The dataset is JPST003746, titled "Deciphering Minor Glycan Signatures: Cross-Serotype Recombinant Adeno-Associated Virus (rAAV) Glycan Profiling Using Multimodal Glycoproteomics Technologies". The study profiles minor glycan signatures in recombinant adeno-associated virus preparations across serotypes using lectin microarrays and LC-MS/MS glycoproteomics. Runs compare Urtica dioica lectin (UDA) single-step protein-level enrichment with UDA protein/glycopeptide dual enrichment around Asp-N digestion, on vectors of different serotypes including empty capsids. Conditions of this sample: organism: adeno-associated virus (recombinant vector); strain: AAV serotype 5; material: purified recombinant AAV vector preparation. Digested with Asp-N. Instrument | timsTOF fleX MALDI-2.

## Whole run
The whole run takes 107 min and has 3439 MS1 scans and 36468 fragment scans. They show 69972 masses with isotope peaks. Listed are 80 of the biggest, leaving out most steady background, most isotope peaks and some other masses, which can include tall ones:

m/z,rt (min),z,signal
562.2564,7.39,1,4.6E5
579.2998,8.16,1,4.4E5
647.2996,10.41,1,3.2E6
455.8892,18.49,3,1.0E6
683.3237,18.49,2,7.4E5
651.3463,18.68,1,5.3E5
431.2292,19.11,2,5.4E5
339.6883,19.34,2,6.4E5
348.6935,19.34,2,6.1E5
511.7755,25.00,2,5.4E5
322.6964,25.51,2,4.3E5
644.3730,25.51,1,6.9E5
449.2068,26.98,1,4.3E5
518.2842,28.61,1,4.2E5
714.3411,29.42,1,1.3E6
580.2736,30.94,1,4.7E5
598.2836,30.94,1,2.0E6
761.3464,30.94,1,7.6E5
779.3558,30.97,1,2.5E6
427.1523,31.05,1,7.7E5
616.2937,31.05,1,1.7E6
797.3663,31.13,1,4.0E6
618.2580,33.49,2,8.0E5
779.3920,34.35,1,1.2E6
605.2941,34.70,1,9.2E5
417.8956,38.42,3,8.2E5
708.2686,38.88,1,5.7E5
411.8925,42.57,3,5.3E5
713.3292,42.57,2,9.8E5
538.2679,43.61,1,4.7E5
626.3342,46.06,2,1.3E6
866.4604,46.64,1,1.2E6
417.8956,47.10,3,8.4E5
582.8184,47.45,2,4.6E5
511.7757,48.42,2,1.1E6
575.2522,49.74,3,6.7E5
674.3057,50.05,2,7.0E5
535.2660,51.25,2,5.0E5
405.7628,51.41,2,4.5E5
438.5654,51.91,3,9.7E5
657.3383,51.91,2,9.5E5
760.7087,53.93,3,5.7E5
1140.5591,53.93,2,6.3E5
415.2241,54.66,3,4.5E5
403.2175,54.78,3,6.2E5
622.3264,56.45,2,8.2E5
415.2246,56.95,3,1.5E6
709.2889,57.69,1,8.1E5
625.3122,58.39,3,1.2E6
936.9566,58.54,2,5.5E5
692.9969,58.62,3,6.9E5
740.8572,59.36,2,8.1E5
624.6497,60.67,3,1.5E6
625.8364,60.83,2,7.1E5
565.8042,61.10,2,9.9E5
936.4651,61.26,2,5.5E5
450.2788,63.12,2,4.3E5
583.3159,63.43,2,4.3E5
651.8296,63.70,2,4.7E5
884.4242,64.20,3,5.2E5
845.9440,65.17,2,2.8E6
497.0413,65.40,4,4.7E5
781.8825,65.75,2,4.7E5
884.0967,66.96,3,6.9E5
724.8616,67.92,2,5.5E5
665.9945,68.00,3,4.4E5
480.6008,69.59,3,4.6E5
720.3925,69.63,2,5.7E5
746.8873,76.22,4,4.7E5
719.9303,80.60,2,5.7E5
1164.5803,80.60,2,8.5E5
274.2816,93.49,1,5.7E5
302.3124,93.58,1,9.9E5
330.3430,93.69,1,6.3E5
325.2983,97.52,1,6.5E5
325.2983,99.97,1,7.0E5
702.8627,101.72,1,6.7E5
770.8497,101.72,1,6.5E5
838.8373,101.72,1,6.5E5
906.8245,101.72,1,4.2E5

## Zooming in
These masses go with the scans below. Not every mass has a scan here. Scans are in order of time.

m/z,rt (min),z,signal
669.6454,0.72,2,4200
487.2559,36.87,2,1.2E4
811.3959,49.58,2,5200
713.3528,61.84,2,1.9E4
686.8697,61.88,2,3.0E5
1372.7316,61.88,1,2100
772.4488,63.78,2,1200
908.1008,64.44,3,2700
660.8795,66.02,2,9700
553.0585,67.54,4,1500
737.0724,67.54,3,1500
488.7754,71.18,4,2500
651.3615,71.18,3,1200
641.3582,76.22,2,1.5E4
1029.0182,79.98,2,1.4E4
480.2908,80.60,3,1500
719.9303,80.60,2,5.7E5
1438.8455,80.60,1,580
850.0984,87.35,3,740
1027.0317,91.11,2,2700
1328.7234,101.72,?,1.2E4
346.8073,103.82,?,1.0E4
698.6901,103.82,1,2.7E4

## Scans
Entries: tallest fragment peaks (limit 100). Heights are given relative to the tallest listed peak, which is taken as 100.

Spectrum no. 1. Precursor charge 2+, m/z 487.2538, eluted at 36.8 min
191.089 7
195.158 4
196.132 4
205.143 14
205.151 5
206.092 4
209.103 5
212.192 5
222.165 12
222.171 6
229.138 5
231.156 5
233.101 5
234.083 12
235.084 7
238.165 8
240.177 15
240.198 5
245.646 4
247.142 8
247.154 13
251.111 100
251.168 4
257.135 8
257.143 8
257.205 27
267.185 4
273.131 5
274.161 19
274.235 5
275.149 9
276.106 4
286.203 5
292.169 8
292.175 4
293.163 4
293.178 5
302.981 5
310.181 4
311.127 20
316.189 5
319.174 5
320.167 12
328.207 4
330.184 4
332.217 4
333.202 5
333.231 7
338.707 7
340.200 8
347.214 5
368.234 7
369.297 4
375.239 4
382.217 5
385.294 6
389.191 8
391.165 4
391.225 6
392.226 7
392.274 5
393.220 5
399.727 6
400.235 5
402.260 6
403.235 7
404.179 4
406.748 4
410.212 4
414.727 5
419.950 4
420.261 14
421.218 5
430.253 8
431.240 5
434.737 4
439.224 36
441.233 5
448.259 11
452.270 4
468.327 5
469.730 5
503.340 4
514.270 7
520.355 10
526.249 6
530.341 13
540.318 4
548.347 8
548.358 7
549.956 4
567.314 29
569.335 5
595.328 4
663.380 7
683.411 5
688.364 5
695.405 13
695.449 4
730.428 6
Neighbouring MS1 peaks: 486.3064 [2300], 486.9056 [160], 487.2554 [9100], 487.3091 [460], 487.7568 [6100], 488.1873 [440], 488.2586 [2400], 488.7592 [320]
Peptide call: DYKKKYE - strong
Explained peaks:
| m/z | ion |
|---|---|
| 311.127 | y2 |
| 421.218 | y6-NH3 2+ |
| 439.224 | y3 |
| 567.314 | y4 |
| 663.380 | b5 |
| 695.405 | y5 |

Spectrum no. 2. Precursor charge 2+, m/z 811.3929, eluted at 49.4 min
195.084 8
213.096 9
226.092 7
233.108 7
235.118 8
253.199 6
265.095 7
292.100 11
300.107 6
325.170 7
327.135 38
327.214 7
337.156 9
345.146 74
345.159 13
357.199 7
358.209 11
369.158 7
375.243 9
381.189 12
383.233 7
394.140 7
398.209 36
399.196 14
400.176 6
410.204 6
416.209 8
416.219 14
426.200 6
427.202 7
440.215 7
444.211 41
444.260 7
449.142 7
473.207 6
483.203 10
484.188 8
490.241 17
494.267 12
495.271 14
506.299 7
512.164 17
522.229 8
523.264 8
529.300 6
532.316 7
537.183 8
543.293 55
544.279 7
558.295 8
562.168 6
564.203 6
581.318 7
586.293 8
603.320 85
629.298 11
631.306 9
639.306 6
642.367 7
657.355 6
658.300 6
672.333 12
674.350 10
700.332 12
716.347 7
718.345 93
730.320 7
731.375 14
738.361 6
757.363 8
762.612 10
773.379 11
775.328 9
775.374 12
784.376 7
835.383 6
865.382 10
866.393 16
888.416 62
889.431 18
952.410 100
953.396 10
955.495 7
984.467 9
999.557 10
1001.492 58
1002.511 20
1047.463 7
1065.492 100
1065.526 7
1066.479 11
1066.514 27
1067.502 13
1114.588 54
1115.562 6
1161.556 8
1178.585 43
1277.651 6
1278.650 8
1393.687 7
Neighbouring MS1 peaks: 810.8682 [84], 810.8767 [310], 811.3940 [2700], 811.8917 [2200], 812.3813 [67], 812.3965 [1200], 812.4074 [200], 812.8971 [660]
Peptide call: ETNVILSM[Oxidation]DNNRSL - very strong
Explained peaks:
| m/z | ion |
|---|---|
| 327.135 | b3-H2O |
| 345.146 | b3 |
| 358.209 | y3-NH3 |
| 426.200 | b4-H2O |
| 444.211 | b4 |
| 586.293 | y5-NH3 |
| 603.320 | y5 |
| 700.332 | y6-H2O |
| 718.345 | y6 |
| 738.361 | y13-NH3 2+ |
| 865.382 | y7 |
| 888.416 | y8-CH4SO |
| 952.410 | y8 |
| 1065.492 | y9 |
| 1114.588 | y10-CH4SO |
| 1161.556 | y10-NH3 |
| 1178.585 | y10 |
| 1277.651 | y11 |
| 1278.650 | y11 M+1 |

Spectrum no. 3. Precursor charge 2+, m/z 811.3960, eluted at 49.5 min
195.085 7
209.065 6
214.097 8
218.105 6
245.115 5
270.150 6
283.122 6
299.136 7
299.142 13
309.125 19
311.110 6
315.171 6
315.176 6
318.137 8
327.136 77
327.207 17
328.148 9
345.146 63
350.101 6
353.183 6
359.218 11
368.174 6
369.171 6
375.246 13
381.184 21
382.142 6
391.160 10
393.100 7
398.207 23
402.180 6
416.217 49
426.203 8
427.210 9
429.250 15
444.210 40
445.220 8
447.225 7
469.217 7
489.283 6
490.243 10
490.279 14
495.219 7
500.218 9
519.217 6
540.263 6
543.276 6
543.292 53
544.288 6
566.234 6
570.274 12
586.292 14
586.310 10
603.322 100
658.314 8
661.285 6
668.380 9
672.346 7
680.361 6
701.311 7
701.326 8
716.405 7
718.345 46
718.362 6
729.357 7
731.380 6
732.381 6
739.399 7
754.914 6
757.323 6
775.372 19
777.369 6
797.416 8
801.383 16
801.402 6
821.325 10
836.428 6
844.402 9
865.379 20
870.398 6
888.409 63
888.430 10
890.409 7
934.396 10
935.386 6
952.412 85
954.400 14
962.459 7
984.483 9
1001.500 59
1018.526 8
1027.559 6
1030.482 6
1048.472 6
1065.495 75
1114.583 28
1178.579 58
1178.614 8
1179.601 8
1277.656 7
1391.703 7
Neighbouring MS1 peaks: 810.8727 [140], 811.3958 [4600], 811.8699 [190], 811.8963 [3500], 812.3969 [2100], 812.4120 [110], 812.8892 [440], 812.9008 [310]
The same precursor as scan 2 and at about the same time. Shared peaks include that scan's b4, y5, y6, y7, y8, y9, y10 and y11.
Peptide call: ETNVILSM[Oxidation]DNNRSL - very strong
Explained peaks:
| m/z | ion |
|---|---|
| 327.136 | b3-H2O |
| 345.146 | b3 |
| 350.101 | int SM[Oxidation]D |
| 416.217 | a4 |
| 426.203 | b4-H2O |
| 444.210 | b4 |
| 489.283 | y4 |
| 500.218 | int DNNR |
| 540.263 | b5-NH3 |
| 586.292 | y5-NH3 |
| 603.322 | y5 |
| 701.326 | y6-NH3 |
| 718.345 | y6 |
| 739.399 | b7-H2O |
| 801.383 | y7-CH4SO |
| 865.379 | y7 |
| 934.396 | y8-H2O |
| 935.386 | y8-NH3 |
| 952.412 | y8 |
| 1001.500 | y9-CH4SO |
| 1048.472 | y9-NH3 |
| 1065.495 | y9 |
| 1114.583 | y10-CH4SO |
| 1178.579 | y10 |
| 1277.656 | y11 |
| 1391.703 | y12 |

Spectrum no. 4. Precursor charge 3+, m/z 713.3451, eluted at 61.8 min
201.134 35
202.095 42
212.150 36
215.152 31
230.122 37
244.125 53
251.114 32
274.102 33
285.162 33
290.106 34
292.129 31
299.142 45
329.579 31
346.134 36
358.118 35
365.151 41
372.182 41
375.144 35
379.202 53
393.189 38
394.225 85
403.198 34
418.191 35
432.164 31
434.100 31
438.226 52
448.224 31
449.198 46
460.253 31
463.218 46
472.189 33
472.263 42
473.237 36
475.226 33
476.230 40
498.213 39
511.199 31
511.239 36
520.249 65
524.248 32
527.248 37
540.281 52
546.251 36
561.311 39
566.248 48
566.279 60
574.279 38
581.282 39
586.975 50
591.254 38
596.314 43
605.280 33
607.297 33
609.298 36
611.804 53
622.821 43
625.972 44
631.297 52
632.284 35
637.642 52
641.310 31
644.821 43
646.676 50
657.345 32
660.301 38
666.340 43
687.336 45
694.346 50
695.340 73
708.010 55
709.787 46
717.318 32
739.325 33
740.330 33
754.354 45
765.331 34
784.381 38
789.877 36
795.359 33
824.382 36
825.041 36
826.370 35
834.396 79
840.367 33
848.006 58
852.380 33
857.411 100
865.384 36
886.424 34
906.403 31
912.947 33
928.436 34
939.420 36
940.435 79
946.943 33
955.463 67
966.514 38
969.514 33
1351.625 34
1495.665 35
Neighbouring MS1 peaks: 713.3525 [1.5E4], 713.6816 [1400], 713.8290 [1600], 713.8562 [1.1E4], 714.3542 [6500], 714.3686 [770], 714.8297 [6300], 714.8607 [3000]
Peptide call: DLSSKYYQTIGNHASYYK - strong
Explained peaks:
| m/z | ion |
|---|---|
| 473.237 | y3 |
| 631.297 | y5 |
| 641.310 | y11 2+ |
| 666.340 | a6 |
| 694.346 | b6 |
| 754.354 | b13 2+ |
| 789.877 | b14 2+ |
| 795.359 | y13-H2O 2+ |
| 824.382 | b15-H2O 2+ |
| 840.367 | b7-NH3 |
| 857.411 | b7 |
| 865.384 | y7-NH3 |
| 906.403 | b16-NH3 2+ |
| 939.420 | y8 |
| 946.943 | y16-NH3 2+ |
| 955.463 | y16 2+ |

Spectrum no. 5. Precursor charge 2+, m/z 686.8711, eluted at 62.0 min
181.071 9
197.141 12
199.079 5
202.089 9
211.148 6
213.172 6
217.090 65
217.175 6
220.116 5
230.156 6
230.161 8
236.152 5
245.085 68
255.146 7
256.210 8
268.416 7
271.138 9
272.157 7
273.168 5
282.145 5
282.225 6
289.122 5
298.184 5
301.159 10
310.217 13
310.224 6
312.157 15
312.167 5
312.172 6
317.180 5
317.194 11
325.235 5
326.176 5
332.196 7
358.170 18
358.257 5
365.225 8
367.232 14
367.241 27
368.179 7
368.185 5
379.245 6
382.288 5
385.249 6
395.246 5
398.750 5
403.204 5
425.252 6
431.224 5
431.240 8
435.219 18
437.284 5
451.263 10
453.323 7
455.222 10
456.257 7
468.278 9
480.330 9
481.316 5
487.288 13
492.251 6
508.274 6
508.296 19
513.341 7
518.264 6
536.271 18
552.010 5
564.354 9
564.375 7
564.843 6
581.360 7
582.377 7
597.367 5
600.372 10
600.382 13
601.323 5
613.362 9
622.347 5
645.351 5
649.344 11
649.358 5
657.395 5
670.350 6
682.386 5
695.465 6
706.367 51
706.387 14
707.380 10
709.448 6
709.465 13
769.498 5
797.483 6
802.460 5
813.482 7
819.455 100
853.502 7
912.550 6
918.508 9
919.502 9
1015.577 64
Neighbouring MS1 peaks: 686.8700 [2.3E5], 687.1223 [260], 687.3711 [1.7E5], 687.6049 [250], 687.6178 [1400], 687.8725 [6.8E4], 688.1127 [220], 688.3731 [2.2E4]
Peptide call: DELPVLGLTKSGGS - very strong
Explained peaks:
| m/z | ion |
|---|---|
| 367.232 | int PVLG |
| 385.249 | int LGLT |
| 435.219 | y5 |
| 455.222 | b4 |
| 508.296 | y11 2+ |
| 518.264 | y6-H2O |
| 536.271 | y6 |
| 564.843 | y12 2+ |
| 649.358 | y7 |
| 706.367 | y8 |
| 706.387 | b7-H2O |
| 819.455 | y9 |
| 918.508 | y10 |
| 1015.577 | y11 |

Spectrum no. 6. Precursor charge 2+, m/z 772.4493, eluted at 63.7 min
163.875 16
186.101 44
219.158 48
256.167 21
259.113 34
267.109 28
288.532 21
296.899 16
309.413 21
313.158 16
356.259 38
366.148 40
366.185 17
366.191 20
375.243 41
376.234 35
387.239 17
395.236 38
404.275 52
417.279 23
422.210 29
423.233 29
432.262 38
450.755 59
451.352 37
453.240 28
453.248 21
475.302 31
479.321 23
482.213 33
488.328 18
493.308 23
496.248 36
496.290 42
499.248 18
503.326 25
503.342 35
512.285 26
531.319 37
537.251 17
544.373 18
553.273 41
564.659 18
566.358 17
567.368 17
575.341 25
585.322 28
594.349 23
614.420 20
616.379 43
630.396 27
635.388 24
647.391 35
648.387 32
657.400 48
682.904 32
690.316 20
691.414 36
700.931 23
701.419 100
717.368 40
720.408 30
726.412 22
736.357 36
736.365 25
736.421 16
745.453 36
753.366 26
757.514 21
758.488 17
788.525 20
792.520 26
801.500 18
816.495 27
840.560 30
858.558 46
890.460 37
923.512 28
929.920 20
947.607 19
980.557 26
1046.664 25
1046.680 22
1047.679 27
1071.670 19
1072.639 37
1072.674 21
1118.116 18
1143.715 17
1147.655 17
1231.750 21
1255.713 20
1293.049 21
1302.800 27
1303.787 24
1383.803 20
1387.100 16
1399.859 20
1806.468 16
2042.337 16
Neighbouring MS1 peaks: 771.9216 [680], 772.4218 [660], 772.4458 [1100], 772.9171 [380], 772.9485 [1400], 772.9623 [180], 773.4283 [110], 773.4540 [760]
Peptide call: GSPAANVGVKVFKKAA - moderate
Explained peaks:
| m/z | ion |
|---|---|
| 417.279 | y4 |
| 616.379 | y12 2+ |
| 736.365 | b9-NH3 |
| 947.607 | y9 |
| 980.557 | b11 |
| 1046.680 | y10 |
| 1047.679 | y10 M+1 |
| 1231.750 | y12 |
| 1255.713 | b13 |
| 1302.800 | y13 |
| 1383.803 | b14 |
| 1399.859 | y14 |

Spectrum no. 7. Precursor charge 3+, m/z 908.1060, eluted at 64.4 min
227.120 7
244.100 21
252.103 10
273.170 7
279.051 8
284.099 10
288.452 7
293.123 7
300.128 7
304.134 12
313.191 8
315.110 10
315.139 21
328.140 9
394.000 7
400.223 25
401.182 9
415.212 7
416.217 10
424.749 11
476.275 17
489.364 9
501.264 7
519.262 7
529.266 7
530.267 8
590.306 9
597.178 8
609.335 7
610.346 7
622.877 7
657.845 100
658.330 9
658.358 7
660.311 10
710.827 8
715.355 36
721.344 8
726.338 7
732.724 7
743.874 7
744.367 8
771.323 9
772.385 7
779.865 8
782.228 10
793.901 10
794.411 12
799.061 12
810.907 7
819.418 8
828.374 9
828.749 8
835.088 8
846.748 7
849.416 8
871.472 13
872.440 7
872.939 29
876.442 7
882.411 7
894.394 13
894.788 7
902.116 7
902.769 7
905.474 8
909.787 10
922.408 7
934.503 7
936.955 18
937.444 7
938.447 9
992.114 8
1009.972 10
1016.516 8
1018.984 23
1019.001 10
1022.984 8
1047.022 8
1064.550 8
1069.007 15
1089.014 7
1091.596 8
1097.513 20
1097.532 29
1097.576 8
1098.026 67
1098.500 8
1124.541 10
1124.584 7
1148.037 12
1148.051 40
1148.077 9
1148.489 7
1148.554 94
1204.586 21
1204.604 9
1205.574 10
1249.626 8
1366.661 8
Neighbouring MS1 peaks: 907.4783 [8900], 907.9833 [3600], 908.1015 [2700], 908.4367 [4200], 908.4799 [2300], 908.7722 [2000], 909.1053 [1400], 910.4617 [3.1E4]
Peptide call: unidentified

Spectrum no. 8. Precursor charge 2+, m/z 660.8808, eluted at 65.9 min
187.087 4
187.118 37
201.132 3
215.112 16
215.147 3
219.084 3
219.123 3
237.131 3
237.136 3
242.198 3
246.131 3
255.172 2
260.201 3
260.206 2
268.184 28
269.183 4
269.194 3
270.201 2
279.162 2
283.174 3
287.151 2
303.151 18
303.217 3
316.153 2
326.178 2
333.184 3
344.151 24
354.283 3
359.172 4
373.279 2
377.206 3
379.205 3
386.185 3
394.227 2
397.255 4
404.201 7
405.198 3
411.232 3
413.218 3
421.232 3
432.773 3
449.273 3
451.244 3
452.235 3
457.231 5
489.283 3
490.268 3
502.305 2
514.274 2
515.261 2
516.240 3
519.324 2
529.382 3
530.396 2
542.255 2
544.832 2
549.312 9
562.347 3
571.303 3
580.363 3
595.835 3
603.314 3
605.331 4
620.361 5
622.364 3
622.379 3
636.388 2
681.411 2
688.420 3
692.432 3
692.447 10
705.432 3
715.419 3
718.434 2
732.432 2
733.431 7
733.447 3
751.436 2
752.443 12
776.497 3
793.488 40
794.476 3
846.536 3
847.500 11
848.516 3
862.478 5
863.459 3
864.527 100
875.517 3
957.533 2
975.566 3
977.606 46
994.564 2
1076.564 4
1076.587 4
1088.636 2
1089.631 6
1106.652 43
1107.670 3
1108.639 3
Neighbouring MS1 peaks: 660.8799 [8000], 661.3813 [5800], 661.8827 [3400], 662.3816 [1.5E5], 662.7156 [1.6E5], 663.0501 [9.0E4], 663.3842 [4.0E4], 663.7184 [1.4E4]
Peptide call: DVEIATYRKLL - very strong
Explained peaks:
| m/z | ion |
|---|---|
| 316.153 | a3 |
| 344.151 | b3 |
| 373.279 | y3 |
| 397.255 | y6 2+ |
| 432.773 | y7 2+ |
| 457.231 | b4 |
| 529.382 | y4 |
| 544.832 | y9-H2O 2+ |
| 549.312 | int TYRK |
| 692.447 | y5 |
| 793.488 | y6 |
| 846.536 | y7-H2O |
| 847.500 | y7-NH3 |
| 864.527 | y7 |
| 977.606 | y8 |
| 1076.564 | b9 |
| 1088.636 | y9-H2O |
| 1089.631 | y9-NH3 |
| 1106.652 | y9 |

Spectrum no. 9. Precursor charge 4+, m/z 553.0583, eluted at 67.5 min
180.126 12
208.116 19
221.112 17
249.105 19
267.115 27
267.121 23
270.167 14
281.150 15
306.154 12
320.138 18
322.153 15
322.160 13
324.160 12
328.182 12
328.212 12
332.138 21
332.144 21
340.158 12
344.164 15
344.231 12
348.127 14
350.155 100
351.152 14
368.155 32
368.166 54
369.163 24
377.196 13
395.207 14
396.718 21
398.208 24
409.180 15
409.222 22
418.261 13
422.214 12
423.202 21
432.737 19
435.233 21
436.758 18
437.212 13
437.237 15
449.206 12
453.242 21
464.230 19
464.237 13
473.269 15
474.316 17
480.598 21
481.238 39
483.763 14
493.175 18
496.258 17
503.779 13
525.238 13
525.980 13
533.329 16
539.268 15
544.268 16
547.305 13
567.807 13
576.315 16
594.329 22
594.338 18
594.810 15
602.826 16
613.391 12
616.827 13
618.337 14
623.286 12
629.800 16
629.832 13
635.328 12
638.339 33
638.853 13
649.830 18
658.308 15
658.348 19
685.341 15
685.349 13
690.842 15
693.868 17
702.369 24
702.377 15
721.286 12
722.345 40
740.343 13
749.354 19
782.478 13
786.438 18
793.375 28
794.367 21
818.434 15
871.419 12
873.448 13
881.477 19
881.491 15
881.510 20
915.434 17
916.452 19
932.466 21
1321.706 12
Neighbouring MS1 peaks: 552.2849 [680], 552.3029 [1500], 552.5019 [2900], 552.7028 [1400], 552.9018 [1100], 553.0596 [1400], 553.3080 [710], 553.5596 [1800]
Peptide call: [Acetyl]-SHTILLVQPTKRPEGRTYA - strong
Explained peaks:
| m/z | ion |
|---|---|
| 340.158 | a3 |
| 368.155 | b3 |
| 453.242 | a4 |
| 481.238 | b4 |
| 576.315 | b5-H2O |
| 594.329 | b5 |
| 629.832 | y11-NH3 2+ |
| 638.339 | y11 2+ |
| 693.868 | y12-NH3 2+ |
| 702.377 | y12 2+ |
| 793.375 | y7 |
| 932.466 | y8-NH3 |

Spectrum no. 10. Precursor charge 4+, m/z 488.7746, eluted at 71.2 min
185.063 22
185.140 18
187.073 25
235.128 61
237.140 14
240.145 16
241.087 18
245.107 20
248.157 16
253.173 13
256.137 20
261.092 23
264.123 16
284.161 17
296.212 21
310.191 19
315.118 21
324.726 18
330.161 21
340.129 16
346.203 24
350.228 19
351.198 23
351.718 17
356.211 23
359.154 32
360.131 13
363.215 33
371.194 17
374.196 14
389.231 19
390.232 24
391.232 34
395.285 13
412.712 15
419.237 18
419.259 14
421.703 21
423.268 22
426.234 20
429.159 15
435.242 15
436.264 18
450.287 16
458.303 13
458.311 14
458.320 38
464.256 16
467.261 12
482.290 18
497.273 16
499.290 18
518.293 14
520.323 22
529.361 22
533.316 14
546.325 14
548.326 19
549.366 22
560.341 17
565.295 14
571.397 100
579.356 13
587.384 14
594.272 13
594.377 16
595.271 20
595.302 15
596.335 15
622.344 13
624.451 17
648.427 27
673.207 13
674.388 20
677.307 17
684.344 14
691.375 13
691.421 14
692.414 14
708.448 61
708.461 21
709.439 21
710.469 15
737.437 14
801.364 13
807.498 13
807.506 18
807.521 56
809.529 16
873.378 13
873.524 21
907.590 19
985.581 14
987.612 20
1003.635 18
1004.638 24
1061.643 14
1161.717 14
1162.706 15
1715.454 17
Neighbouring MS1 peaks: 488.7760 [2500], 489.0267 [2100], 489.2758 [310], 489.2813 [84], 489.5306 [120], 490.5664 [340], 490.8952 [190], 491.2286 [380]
Peptide call: DDPHKTPASPVVHIRGLI - strong
Explained peaks:
| m/z | ion |
|---|---|
| 458.311 | y4 |
| 571.397 | y5 |
| 691.421 | y6-NH3 |
| 708.448 | y6 |
| 807.521 | y7 |
| 1003.635 | y9 |
| 1161.717 | y11 |

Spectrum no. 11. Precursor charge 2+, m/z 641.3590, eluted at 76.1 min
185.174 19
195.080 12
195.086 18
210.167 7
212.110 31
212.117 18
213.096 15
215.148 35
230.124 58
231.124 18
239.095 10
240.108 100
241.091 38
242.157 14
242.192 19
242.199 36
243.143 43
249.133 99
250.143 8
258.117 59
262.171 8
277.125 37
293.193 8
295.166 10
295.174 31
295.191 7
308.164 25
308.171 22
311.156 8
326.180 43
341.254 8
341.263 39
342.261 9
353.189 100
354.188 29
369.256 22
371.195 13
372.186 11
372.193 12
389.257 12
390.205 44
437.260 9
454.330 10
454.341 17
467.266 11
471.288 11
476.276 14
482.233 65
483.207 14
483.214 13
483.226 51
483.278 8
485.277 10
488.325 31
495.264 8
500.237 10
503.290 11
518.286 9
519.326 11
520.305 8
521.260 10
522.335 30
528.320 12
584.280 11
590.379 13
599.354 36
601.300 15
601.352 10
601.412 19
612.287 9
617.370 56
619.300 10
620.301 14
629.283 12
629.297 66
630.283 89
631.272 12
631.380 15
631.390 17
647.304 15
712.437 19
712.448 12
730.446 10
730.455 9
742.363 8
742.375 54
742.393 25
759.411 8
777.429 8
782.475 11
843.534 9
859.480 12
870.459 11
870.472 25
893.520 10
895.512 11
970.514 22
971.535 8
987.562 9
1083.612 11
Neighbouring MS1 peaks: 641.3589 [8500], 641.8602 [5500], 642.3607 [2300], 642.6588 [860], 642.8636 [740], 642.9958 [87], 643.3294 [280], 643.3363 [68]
Peptide call: QEIEFLKVLY - very strong
Explained peaks:
| m/z | ion |
|---|---|
| 295.166 | y2 |
| 341.254 | int LKV |
| 353.189 | b3-H2O |
| 371.195 | b3 |
| 372.193 | int IEF-H2O |
| 389.257 | int FLK |
| 390.205 | int IEF |
| 454.341 | int LKVL |
| 482.233 | b4-H2O |
| 483.207 | b4-NH3 |
| 485.277 | b8-H2O 2+ |
| 488.325 | int FLKV |
| 500.237 | b4 |
| 503.290 | int IEFL |
| 522.335 | y4 |
| 629.297 | b5-H2O |
| 630.283 | b5-NH3 |
| 647.304 | b5 |
| 742.375 | b6-H2O |
| 782.475 | y6 |
| 870.472 | b7-H2O |
| 893.520 | y7-H2O |
| 970.514 | b8-NH3 |
| 987.562 | b8 |
| 1083.612 | b9-NH3 |

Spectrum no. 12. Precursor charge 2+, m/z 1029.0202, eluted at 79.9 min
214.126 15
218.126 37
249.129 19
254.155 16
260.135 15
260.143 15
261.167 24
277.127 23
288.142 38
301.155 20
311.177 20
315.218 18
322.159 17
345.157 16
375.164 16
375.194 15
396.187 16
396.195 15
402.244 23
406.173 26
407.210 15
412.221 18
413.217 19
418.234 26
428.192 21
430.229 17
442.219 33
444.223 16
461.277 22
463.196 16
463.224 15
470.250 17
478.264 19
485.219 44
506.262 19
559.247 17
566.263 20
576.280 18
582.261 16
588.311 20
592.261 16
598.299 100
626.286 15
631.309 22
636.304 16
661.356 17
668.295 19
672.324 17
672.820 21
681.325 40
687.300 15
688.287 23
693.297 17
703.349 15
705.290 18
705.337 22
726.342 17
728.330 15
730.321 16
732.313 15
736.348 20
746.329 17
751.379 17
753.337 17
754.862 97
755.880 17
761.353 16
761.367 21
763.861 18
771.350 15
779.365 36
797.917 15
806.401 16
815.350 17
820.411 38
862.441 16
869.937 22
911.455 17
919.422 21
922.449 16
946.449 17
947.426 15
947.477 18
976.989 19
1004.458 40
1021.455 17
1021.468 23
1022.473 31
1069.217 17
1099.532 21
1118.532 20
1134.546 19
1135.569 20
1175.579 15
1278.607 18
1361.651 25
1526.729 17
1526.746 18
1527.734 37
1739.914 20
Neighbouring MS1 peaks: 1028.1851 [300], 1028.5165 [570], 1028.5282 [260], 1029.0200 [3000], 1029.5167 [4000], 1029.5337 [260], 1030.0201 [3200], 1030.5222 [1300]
Peptide call: GITGTWYNQLGSTFIVTAGA - strong
Explained peaks:
| m/z | ion |
|---|---|
| 301.155 | y4-H2O |
| 311.177 | b4-H2O |
| 412.221 | b5-H2O |
| 418.234 | y5 |
| 430.229 | b5 |
| 598.299 | b6-H2O |
| 751.379 | a7 |
| 761.367 | b7-H2O |
| 779.365 | b7 |
| 1004.458 | b9-NH3 |
| 1021.468 | b9 |
| 1134.546 | b10 |
| 1278.607 | b12 |
| 1361.651 | b13-H2O |
| 1526.729 | b14 |

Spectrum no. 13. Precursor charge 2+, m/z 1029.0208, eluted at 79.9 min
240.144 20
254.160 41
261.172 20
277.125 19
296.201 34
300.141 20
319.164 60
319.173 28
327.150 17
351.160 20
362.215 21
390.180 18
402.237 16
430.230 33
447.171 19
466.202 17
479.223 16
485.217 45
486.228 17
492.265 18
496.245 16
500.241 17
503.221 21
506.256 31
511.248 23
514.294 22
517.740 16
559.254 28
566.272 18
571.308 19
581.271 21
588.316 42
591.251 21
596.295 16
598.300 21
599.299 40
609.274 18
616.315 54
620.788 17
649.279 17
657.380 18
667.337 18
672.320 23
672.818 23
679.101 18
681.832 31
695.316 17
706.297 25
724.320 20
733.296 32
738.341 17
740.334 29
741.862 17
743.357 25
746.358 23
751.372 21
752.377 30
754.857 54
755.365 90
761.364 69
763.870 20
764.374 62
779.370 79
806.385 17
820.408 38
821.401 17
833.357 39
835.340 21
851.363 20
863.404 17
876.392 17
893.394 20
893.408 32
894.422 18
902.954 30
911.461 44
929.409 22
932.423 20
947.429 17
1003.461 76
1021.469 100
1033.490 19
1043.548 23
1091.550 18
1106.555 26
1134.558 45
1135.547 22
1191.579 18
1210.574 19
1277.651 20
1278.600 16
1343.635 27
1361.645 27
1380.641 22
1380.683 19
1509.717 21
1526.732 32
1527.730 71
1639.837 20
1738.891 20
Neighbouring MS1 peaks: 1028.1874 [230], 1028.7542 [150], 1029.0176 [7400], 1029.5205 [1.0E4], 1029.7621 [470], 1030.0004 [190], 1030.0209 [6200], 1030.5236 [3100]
Same precursor as scan 12 and at about the same time. The peaks in common include that scan's b5, b7, b9, b10, b12 and b14.
Peptide call: GITGTWYNQLGSTFIVTAGA - very strong
Explained peaks:
| m/z | ion |
|---|---|
| 319.164 | y4 |
| 402.237 | a5 |
| 430.230 | b5 |
| 588.316 | a6 |
| 598.300 | b6-H2O |
| 616.315 | b6 |
| 761.364 | b7-H2O |
| 779.370 | b7 |
| 876.392 | b8-NH3 |
| 893.408 | b8 |
| 1003.461 | b9-H2O |
| 1021.469 | b9 |
| 1106.555 | a10 |
| 1134.558 | b10 |
| 1191.579 | b11 |
| 1278.600 | b12 |
| 1361.645 | b13-H2O |
| 1509.717 | b14-NH3 |
| 1526.732 | b14 |
| 1639.837 | b15 |
| 1738.891 | b16 |

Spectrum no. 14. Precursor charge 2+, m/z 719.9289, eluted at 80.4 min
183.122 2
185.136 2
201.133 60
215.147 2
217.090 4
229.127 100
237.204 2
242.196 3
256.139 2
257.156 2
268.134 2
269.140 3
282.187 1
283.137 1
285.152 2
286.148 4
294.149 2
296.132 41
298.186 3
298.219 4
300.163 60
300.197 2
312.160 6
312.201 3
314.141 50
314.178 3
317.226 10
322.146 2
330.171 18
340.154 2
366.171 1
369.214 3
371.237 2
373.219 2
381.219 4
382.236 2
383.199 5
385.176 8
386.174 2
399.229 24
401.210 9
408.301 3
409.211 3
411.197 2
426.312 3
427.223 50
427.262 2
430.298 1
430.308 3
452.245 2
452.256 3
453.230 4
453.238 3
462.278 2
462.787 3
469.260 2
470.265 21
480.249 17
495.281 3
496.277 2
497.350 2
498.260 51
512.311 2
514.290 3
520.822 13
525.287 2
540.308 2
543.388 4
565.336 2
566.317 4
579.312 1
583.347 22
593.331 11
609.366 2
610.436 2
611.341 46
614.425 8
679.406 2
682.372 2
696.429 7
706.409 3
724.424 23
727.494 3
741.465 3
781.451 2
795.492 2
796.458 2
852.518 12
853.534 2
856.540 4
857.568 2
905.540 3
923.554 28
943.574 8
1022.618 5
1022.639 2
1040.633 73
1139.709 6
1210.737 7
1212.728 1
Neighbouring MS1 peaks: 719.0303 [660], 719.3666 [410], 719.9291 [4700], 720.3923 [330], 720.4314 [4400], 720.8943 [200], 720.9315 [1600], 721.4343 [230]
Peptide call: DLAVPSELALLKAV - very strong
Explained peaks:
| m/z | ion |
|---|---|
| 300.197 | y3-NH3 |
| 381.219 | b4-H2O |
| 399.229 | b4 |
| 430.298 | y4 |
| 496.277 | b5 |
| 512.311 | y10-NH3 2+ |
| 520.822 | y10 2+ |
| 543.388 | y5 |
| 614.425 | y6 |
| 727.494 | y7 |
| 856.540 | y8 |
| 943.574 | y9 |
| 1022.618 | y10-H2O |
| 1040.633 | y10 |
| 1139.709 | y11 |
| 1210.737 | y12 |

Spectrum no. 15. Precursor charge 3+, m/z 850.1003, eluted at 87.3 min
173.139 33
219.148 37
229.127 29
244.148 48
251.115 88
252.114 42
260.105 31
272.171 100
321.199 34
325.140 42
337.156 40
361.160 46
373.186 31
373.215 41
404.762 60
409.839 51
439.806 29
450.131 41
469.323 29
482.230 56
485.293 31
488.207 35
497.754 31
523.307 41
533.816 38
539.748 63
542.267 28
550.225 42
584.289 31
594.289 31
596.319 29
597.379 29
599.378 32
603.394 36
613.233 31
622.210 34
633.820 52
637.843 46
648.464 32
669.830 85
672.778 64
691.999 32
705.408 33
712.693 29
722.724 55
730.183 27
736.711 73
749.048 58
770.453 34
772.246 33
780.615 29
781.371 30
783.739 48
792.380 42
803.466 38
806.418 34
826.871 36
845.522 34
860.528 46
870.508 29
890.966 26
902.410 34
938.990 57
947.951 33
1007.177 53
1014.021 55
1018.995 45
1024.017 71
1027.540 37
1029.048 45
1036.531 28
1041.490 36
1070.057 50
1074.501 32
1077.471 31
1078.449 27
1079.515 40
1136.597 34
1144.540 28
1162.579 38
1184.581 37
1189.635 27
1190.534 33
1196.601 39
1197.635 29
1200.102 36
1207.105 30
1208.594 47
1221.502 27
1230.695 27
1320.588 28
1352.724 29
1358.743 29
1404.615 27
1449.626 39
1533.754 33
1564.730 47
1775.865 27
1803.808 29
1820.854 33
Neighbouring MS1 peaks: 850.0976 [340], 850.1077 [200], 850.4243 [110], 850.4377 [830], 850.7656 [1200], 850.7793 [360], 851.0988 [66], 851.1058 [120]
Peptide call: DYSQYYRTIEELQNKILTATV - weak
Explained peaks:
| m/z | ion |
|---|---|
| 373.215 | y4-H2O |
| 485.293 | y9-H2O 2+ |
| 599.378 | y6-H2O |
| 781.371 | b12 2+ |
| 902.410 | b14 2+ |
| 1077.471 | b8 |
| 1190.534 | b9 |
| 1207.105 | b20-H2O 2+ |
| 1358.743 | y12 |
| 1803.808 | b14 |

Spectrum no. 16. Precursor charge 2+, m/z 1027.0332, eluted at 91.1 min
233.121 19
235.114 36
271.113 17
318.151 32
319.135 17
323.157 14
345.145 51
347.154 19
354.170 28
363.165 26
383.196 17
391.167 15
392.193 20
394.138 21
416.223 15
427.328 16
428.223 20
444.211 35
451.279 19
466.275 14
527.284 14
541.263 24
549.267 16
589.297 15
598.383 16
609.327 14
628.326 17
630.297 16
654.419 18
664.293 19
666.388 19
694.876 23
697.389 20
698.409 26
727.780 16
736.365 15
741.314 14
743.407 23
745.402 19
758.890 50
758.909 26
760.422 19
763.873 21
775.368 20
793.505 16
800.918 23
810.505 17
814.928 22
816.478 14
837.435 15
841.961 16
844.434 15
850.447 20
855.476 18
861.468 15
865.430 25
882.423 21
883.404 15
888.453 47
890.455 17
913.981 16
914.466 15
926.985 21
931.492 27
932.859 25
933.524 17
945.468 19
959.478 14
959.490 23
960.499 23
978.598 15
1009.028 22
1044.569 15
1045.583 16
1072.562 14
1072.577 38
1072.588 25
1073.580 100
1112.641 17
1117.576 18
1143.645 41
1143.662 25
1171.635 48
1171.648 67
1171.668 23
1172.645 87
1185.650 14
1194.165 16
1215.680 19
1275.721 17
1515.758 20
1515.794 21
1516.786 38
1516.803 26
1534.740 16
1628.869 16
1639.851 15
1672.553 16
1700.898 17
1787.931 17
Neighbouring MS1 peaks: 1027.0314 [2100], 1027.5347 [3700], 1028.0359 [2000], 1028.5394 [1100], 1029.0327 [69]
Peptide call: DFAGVERLALVTGGEIASTF - strong
Explained peaks:
| m/z | ion |
|---|---|
| 354.170 | y3 |
| 363.165 | a4 |
| 391.167 | b4 |
| 628.326 | b12-NH3 2+ |
| 775.368 | b7 |
| 814.928 | b16 2+ |
| 850.447 | b17 2+ |
| 882.423 | y9 |
| 888.453 | b8 |
| 959.490 | b9 |
| 960.499 | y19-H2O 2+ |
| 1072.577 | b10 |
| 1143.645 | a11 |
| 1171.648 | b11 |
| 1172.645 | b11 M+1 |
| 1515.794 | b15 |
| 1516.803 | b15 M+1 |
| 1628.869 | b16 |

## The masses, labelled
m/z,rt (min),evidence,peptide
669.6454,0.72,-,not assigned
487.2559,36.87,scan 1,DYKKKYE
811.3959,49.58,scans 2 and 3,ETNVILSM[Oxidation]DNNRSL
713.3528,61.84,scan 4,DLSSKYYQTIGNHASYYK
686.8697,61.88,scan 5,DELPVLGLTKSGGS
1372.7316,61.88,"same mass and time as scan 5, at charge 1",DELPVLGLTKSGGS
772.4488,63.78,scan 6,GSPAANVGVKVFKKAA (uncertain)
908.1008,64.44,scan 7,not assigned
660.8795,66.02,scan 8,DVEIATYRKLL
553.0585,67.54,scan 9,[Acetyl]-SHTILLVQPTKRPEGRTYA
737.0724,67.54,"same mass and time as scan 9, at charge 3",[Acetyl]-SHTILLVQPTKRPEGRTYA
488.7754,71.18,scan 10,DDPHKTPASPVVHIRGLI
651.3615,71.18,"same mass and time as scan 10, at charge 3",DDPHKTPASPVVHIRGLI
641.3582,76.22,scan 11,QEIEFLKVLY
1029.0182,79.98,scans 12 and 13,GITGTWYNQLGSTFIVTAGA
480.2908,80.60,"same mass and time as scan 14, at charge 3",DLAVPSELALLKAV
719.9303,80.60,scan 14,DLAVPSELALLKAV
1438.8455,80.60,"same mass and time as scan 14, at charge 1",DLAVPSELALLKAV
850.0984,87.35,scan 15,DYSQYYRTIEELQNKILTATV (uncertain)
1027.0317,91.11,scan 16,DFAGVERLALVTGGEIASTF
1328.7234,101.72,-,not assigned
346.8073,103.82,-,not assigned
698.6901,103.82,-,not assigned